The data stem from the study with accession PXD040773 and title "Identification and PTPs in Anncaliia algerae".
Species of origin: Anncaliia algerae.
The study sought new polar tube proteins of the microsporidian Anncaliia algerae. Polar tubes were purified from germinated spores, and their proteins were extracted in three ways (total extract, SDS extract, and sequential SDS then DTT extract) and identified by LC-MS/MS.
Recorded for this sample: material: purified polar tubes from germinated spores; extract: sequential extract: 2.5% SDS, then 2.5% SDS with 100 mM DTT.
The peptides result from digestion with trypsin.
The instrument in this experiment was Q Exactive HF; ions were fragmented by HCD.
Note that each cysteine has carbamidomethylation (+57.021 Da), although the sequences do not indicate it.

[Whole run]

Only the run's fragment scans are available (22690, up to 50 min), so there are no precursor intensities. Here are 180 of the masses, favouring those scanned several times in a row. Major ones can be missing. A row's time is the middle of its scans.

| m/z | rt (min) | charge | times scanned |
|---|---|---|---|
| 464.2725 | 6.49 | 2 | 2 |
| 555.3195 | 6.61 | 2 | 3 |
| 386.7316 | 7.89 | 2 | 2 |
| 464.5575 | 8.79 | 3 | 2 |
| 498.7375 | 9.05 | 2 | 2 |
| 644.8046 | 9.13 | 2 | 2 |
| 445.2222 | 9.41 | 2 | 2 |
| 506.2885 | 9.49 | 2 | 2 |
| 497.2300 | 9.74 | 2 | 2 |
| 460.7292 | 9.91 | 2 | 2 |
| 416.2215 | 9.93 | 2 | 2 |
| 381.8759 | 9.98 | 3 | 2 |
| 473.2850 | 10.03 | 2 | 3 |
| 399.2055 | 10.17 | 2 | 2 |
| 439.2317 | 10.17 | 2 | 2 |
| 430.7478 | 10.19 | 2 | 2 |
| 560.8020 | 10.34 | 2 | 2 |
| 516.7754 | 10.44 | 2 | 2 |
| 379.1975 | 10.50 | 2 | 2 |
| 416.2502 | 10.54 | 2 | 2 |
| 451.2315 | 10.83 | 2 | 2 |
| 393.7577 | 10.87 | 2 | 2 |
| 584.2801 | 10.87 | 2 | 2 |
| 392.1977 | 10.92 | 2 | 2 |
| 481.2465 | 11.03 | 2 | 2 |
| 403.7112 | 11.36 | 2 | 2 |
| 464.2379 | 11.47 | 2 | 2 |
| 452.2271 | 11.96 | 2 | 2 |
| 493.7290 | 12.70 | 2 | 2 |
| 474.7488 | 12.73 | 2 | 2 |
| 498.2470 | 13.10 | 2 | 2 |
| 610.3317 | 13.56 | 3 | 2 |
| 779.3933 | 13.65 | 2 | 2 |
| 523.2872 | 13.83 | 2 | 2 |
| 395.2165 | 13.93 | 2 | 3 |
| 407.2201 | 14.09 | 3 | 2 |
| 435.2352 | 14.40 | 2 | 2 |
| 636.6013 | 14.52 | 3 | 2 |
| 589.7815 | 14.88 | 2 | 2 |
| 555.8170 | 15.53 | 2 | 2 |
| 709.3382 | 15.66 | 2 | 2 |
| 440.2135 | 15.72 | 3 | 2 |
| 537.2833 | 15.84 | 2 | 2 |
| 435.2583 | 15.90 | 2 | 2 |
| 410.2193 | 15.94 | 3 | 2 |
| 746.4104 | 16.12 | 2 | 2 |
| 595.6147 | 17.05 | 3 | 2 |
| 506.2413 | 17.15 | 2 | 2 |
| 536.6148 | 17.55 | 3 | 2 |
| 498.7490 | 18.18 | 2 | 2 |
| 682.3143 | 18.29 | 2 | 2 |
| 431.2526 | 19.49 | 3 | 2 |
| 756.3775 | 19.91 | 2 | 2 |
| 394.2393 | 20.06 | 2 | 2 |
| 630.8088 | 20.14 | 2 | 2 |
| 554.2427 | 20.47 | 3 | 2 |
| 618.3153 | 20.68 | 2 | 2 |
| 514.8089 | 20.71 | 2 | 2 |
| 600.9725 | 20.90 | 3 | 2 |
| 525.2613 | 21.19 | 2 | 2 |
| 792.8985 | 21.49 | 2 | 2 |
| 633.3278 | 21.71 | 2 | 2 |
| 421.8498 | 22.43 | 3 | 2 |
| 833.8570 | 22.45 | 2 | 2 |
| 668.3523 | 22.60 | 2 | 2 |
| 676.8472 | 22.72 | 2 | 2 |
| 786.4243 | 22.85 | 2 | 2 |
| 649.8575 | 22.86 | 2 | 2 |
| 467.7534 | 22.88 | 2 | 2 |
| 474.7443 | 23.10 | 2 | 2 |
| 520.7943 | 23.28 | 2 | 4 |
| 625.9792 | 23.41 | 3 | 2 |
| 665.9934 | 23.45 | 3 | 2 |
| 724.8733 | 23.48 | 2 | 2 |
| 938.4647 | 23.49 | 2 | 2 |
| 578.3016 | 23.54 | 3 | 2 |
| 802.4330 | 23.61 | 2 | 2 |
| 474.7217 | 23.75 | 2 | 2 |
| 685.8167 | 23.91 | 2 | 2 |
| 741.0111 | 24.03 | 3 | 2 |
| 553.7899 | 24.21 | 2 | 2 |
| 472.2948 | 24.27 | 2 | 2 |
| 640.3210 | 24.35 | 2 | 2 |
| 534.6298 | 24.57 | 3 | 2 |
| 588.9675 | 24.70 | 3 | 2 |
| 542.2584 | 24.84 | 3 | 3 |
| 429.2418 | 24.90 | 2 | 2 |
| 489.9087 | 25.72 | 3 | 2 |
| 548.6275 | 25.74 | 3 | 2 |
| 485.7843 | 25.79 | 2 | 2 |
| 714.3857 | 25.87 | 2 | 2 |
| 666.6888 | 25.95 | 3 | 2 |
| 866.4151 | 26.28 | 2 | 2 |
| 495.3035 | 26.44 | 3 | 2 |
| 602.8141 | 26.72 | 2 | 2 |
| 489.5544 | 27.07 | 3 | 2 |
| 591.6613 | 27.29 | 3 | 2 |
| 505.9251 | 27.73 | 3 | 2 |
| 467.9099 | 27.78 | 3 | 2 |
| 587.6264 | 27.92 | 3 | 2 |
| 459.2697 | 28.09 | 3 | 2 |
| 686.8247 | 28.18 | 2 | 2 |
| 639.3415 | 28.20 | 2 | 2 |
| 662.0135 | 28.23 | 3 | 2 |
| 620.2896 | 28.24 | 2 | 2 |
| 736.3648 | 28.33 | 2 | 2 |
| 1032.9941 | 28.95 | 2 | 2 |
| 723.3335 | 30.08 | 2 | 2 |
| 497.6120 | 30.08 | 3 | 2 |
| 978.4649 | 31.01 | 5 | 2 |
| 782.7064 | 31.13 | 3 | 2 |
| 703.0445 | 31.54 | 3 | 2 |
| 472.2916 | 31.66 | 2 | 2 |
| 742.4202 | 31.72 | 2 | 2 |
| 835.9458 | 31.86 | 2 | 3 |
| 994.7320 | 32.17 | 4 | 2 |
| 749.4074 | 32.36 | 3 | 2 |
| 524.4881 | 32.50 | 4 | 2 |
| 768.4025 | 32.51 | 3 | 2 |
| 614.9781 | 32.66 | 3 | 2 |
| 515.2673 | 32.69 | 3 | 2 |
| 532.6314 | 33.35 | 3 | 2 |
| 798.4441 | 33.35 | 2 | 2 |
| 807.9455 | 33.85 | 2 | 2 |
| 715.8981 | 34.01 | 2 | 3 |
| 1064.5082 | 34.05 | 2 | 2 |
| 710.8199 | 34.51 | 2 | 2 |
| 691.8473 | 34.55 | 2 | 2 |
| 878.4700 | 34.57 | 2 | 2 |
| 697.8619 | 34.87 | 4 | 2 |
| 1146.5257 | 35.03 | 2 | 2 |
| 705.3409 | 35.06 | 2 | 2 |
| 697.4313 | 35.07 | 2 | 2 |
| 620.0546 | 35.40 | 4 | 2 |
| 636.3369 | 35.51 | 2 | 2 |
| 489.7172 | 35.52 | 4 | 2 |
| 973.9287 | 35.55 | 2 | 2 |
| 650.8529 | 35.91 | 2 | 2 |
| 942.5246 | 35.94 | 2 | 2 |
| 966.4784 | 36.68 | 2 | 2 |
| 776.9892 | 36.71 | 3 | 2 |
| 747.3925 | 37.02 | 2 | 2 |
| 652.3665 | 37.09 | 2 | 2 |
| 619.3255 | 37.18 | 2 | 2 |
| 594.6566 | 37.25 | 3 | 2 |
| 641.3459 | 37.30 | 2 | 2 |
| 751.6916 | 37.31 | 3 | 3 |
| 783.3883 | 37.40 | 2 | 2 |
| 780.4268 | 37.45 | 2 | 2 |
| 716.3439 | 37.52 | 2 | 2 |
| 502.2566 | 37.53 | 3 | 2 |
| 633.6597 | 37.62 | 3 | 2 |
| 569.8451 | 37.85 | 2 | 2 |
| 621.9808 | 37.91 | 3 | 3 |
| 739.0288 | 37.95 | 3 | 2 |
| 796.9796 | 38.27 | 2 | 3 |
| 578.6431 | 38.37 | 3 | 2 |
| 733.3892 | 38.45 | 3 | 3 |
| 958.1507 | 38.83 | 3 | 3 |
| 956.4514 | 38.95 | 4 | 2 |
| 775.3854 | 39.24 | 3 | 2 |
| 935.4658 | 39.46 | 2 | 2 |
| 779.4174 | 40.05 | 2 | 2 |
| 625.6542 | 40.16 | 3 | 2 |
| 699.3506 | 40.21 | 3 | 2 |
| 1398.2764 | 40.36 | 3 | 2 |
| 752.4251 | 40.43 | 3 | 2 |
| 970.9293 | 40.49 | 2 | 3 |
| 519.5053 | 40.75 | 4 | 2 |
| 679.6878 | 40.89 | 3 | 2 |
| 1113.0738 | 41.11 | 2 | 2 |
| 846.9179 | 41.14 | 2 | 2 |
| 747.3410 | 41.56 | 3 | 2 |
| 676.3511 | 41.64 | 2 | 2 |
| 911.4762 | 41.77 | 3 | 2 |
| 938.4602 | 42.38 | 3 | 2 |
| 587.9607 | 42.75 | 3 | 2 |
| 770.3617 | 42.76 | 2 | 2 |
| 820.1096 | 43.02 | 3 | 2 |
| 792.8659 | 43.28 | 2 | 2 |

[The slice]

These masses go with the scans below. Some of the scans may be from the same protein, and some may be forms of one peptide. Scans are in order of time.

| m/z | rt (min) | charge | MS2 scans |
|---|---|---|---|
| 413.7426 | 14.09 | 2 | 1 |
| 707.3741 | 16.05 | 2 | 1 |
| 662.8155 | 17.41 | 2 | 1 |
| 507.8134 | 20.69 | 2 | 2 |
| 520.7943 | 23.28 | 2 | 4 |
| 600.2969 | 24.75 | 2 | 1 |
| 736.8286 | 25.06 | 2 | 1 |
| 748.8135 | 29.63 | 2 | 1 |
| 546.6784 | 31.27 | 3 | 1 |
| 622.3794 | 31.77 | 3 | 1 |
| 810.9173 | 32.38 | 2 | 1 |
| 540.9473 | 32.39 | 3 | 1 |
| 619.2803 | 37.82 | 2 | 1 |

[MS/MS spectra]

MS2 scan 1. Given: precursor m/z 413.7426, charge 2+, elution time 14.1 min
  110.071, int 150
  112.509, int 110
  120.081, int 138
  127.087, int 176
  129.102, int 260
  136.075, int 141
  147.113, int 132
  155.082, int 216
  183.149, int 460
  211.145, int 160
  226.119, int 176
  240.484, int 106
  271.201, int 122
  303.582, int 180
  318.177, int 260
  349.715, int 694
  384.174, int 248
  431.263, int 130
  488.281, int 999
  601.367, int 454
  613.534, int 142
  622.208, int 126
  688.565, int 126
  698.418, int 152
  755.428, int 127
Ions assigned:
147.113	y1 +K
318.177	y3 +NG
431.263	y4 +L
488.281	y5 +G
601.367	y6 +L
698.418	y7 +P
349.715	y7^2
755.428	y8 +G
226.119	b3 +AGP
129.102	y1-18
127.087	int GP-28
155.082	int GP
183.149	int PL-28
211.145	int PL
Candidate peptides:
1. AGPLGLNGK [0.99]
Source protein: 60S ribosomal protein L12 (H312_00308, A0A059F503)

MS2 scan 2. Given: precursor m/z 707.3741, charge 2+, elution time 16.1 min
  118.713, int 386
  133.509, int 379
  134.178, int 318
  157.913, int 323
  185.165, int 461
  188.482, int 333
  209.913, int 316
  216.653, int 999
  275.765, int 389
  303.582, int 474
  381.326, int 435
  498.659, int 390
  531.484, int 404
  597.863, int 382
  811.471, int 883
Ions assigned:
811.471	y8
185.165	a2
Candidate peptides:
1. VIGGEM[+15.9949]PGPTLAQK [0.60]
Source protein: 60S ribosomal protein L12 (H312_00308, A0A059F503), if the peptide is right

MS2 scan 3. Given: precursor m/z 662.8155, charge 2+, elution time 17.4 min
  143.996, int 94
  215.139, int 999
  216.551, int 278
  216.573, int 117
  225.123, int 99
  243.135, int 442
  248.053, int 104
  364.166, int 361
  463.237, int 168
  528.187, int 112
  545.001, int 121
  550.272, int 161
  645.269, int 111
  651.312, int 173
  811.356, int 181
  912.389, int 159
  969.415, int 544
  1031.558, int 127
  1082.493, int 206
Ions assigned:
364.166	y3 +GCK
463.237	y4 +V
550.272	y5 +S
651.312	y6 +T
811.356	y7 +C
912.389	y8 +T
969.415	y9 +G
1082.493	y10 +L
243.135	b2 +EI
225.123	b2-18
215.139	a2
Candidate peptides:
1. EILGTCTSVGCK [0.99]
Source protein: 60S ribosomal protein L12 (H312_00308, A0A059F503)

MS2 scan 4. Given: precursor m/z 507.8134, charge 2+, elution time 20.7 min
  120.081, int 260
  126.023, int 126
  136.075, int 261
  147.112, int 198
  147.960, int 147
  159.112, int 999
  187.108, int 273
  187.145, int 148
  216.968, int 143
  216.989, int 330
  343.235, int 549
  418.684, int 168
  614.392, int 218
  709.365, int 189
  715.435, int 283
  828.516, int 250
Ions assigned:
147.112	y1 +K
343.235	y3 +PV
614.392	y6 +GTL
715.435	y7 +T
828.516	y8 +I
187.108	b2 +SV
159.112	a2
Candidate peptides:
1. SVITGTLPVK [0.99]
Source protein: Elongation factor 2 (H312_02739, A0A059EXU3)

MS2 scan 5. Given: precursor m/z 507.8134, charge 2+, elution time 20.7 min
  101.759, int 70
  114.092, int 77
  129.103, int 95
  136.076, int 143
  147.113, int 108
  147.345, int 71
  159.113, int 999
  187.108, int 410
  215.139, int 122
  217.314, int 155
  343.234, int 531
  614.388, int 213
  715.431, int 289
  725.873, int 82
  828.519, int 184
The same precursor as scan 4 and at about the same time. Recurring here: scan 4's b2, y1, y3, y6, y7 and y8.
Ions assigned:
147.113	y1 +K
343.234	y3 +PV
614.388	y6 +GTL
715.431	y7 +T
828.519	y8 +I
187.108	b2 +SV
129.103	y1-18
159.113	a2
215.139	int IT
Candidate peptides:
1. SVITGTLPVK [0.99]
Source protein: Elongation factor 2 (H312_02739, A0A059EXU3)

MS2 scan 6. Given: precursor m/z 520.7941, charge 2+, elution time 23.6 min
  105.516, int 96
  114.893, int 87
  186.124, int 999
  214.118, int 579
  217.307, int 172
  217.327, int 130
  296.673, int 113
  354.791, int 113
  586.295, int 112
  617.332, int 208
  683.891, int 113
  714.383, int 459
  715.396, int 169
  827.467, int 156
Ions assigned:
617.332	y5
714.383	y6 +P
827.467	y7 +I
214.118	b2 +NV
186.124	a2
Candidate peptides:
1. NVIPPEMLK [0.90]
Source protein: Histone H2A (H312_02528, A0A059EZ12)

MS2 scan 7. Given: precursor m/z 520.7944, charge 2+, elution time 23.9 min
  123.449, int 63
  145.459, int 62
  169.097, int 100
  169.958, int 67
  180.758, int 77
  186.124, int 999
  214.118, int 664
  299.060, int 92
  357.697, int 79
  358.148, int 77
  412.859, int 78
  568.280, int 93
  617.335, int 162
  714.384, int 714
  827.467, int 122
The same precursor as scan 6 and at about the same time. Recurring here: that scan's b2, y5, y6 and y7.
Ions assigned:
617.335	y5
714.384	y6 +P
357.697	y6^2
827.467	y7 +I
214.118	b2 +NV
186.124	a2
568.280	int PPEML
Candidate peptides:
1. NVIPPEMLK [0.90]
Source protein: Histone H2A (H312_02528, A0A059EZ12)

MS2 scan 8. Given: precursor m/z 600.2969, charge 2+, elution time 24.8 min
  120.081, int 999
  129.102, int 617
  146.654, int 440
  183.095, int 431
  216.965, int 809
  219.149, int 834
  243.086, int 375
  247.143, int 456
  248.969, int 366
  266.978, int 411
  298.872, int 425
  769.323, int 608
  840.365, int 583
Ions assigned:
769.323	y6
840.365	y7 +A
247.143	b2 +VF
219.149	a2
120.081	imm. F
Candidate peptides:
1. VFIAACDTFR [0.90]
Source protein: Signal recognition particle receptor subunit alpha homolog (H312_03243, A0A059EX92)

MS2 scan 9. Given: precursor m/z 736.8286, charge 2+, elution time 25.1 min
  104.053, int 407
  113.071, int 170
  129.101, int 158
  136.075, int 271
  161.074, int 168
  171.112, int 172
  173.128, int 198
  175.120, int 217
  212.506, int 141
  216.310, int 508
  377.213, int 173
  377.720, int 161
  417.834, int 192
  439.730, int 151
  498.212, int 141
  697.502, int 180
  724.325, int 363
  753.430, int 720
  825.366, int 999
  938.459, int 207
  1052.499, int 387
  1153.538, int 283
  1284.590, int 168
Ions assigned:
175.120	y1 +R
724.325	y6
825.366	y7 +T
938.459	y8 +L
1052.499	y9 +N
1153.538	y10 +T
1284.590	y11 +M
161.074	a2
104.053	imm. M
Candidate peptides:
1. GMMTNLTEEGSFR [0.99]
Source protein: Elongation factor 2 (H312_02739, A0A059EXU3)

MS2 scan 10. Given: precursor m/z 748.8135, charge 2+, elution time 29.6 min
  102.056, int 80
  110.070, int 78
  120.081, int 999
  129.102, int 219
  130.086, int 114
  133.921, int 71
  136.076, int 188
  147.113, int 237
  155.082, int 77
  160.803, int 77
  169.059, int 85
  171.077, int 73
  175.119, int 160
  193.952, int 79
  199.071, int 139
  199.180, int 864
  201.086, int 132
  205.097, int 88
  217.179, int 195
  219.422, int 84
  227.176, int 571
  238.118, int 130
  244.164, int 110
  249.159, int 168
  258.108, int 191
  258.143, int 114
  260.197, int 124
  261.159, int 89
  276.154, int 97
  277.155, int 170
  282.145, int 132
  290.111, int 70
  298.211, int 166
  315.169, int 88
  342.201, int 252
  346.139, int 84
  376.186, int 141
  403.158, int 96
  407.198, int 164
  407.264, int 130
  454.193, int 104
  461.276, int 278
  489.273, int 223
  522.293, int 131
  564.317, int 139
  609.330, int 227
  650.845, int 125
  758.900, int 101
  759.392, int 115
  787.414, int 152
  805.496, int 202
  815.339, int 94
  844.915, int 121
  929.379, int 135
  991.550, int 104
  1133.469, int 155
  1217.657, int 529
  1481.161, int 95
Ions assigned:
147.113	y1 +K
276.154	y2 +E
407.198	y3 +M
815.339	y6 +NYM
929.379	y7 +N
1133.469	y9 +GF
129.102	y1-18
130.086	y1-17
258.143	y2-18
199.071	b2-18
346.139	b3-18
403.158	b4-18
102.056	a1
120.081	imm. F
136.076	imm. Y
Candidate peptides:
1. ESFGFNNYMMEK [0.98]
Source protein: Elongation factor 2 (H312_02739, A0A059EXU3)

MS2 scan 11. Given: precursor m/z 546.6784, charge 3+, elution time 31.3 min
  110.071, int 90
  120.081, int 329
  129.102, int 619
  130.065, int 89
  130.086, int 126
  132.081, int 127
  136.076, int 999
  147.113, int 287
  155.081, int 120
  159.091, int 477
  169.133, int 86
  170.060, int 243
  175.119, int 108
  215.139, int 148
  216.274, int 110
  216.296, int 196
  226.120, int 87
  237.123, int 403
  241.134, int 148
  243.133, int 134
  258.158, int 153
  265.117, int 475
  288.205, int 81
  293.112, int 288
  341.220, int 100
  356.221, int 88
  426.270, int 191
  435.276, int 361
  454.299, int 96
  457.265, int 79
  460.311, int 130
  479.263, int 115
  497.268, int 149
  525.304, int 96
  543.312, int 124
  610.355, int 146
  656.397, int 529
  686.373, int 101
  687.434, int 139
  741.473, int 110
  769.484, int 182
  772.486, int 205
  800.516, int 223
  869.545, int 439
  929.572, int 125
Ions assigned:
147.113	y1 +K
772.486	y8
869.545	y9 +P
435.276	y9^2
543.312	b5
656.397	b6 +L
769.484	b7 +I
129.102	y1-18
130.086	y1-17
426.270	y9-18^2
525.304	b5-18
457.265	int TIEL
497.268	int PGTGAL
Candidate peptides:
1. KATIELIPGTGALILK [0.90]
Source protein: 60S ribosomal protein L12 (H312_00308, A0A059F503)

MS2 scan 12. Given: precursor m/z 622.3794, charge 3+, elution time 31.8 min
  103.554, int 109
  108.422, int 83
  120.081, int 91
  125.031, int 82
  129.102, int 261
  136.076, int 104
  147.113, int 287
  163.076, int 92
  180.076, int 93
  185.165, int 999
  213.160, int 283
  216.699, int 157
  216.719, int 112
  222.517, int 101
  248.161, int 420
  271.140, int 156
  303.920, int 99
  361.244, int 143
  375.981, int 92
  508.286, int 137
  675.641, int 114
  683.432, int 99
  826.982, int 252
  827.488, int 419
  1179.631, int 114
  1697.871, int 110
Ions assigned:
147.113	y1 +K
248.161	y2 +T
361.244	y3 +I
826.982	y15^2
213.160	b2 +IV
129.102	y1-18
185.165	a2
271.140	int VGN
827.488	y15^2 M+1
Candidate peptides:
1. IVGNVLNRPIDSLLITK [0.90]
Source protein: Signal recognition particle receptor subunit alpha homolog (H312_03243, A0A059EX92)

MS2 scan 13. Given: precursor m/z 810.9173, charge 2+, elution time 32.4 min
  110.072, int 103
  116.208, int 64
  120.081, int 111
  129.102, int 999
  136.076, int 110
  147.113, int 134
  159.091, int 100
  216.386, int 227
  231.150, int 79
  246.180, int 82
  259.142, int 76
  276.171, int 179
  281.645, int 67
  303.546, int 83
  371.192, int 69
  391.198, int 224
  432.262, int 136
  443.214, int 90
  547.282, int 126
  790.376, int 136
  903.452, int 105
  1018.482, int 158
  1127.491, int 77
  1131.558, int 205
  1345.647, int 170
Ions assigned:
147.113	y1 +K
246.180	y2 +V
432.262	y3 +W
547.282	y4 +D
790.376	y6 +NE
903.452	y7 +I
1018.482	y8 +D
1131.558	y9 +L
1345.647	y11 +DV
276.171	b2 +FK
391.198	b3 +D
129.102	y1-18
259.142	b2-17
443.214	int DVLD
120.081	imm. F
159.091	imm. W
Candidate peptides:
1. FKDVLDINEDWVK [0.99]
Source protein: Elongation factor 2 (H312_02739, A0A059EXU3)

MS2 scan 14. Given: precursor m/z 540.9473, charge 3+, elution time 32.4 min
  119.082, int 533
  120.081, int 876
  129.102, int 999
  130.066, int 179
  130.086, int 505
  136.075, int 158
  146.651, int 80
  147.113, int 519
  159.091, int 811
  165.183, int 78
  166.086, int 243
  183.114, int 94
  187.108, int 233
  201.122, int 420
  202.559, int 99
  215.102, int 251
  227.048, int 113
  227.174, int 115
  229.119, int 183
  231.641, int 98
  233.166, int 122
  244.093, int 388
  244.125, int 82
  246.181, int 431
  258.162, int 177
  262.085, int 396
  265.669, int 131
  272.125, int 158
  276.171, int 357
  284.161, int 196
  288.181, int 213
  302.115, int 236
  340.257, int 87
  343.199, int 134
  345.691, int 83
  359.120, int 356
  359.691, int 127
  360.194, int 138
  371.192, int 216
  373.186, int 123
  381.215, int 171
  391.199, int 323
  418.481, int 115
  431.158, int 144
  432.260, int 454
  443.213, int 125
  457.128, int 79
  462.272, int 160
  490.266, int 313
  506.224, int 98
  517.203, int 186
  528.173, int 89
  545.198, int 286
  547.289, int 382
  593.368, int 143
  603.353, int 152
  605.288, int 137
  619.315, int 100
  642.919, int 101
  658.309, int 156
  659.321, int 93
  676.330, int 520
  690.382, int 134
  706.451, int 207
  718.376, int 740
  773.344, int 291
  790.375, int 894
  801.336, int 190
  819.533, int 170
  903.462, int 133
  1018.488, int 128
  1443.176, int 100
Same neutral mass as scan 13, at another charge and at about the same time. Recurring here: that scan's b3, y1, y2, y3, y4, y6, y7 and y8.
Ions assigned:
147.113	y1 +K
246.181	y2 +V
432.260	y3 +W
547.289	y4 +D
676.330	y5 +E
790.375	y6 +N
903.462	y7 +I
1018.488	y8 +D
276.171	b2 +FK
391.199	b3 +D
490.266	b4 +V
603.353	b5 +L
718.376	b6 +D
359.691	b6^2
129.102	y1-18
130.086	y1-17
773.344	y6-17
258.162	b2-18
373.186	b3-18
462.272	a4
690.382	a6
187.108	int DV-28
201.122	int LD-28
215.102	int DV
229.119	int LD
244.093	int NE
302.115	int DW
343.199	int KDV
359.120	int NED
431.158	int EDW
443.213	int DVLD
545.198	int NEDW
120.081	imm. F
159.091	imm. W
Candidate peptides:
1. FKDVLDINEDWVK [0.99]
Source protein: Elongation factor 2 (H312_02739, A0A059EXU3)

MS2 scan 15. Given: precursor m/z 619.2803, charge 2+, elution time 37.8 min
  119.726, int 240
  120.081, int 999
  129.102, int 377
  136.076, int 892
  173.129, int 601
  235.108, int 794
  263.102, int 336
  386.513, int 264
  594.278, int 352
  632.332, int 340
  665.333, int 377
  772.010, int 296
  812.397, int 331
Ions assigned:
594.278	y6
665.333	y7 +A
812.397	y8 +F
263.102	b2 +DF
129.102	y1-18
235.108	a2
120.081	imm. F
136.076	imm. Y
Candidate peptides:
1. DFYFAFGGADK [0.90]
Source protein: Uncharacterized protein (H312_00967, A0A059F302)

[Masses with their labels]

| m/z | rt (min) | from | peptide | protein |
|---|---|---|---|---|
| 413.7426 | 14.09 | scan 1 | AGPLGLNGK | 60S ribosomal protein L12 (A0A059F503) |
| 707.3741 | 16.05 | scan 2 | VIGGEM[+15.9949]PGPTLAQK (uncertain) | 60S ribosomal protein L12 (A0A059F503), if the peptide is right |
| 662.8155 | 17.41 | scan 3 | EILGTCTSVGCK | 60S ribosomal protein L12 (A0A059F503) |
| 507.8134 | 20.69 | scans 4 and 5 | SVITGTLPVK | Elongation factor 2 (A0A059EXU3) |
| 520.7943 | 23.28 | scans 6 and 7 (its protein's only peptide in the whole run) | NVIPPEMLK | Histone H2A (A0A059EZ12) (rests on one peptide) |
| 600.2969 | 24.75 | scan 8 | VFIAACDTFR | Signal recognition particle receptor subunit alpha homolog (A0A059EX92) |
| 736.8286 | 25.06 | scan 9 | GMMTNLTEEGSFR | Elongation factor 2 (A0A059EXU3) |
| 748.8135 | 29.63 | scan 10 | ESFGFNNYMMEK | Elongation factor 2 (A0A059EXU3) |
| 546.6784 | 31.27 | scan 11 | KATIELIPGTGALILK | 60S ribosomal protein L12 (A0A059F503) |
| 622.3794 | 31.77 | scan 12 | IVGNVLNRPIDSLLITK | Signal recognition particle receptor subunit alpha homolog (A0A059EX92) |
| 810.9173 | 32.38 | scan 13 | FKDVLDINEDWVK | Elongation factor 2 (A0A059EXU3) |
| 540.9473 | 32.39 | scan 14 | FKDVLDINEDWVK | Elongation factor 2 (A0A059EXU3) |
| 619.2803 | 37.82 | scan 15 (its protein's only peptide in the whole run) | DFYFAFGGADK | Uncharacterized protein (A0A059F302) (rests on one peptide) |

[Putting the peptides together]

- Scans 1, 3 and 11: 3 peptides of 60S ribosomal protein L12 (H312_00308, A0A059F503). These scans cover residues 35-43, 71-86 and 134-145 of its 168 residues. Scan 2 may belong here too.
- Scans 4, 5, 9, 10, 13 and 14: 4 peptides of Elongation factor 2 (H312_02739, A0A059EXU3). These scans cover residues 628-640 and 761-795 of its 849 residues.
- Scans 8 and 12: 2 peptides of Signal recognition particle receptor subunit alpha homolog (H312_03243, A0A059EX92). These scans cover residues 257-266 and 369-385 of its 433 residues.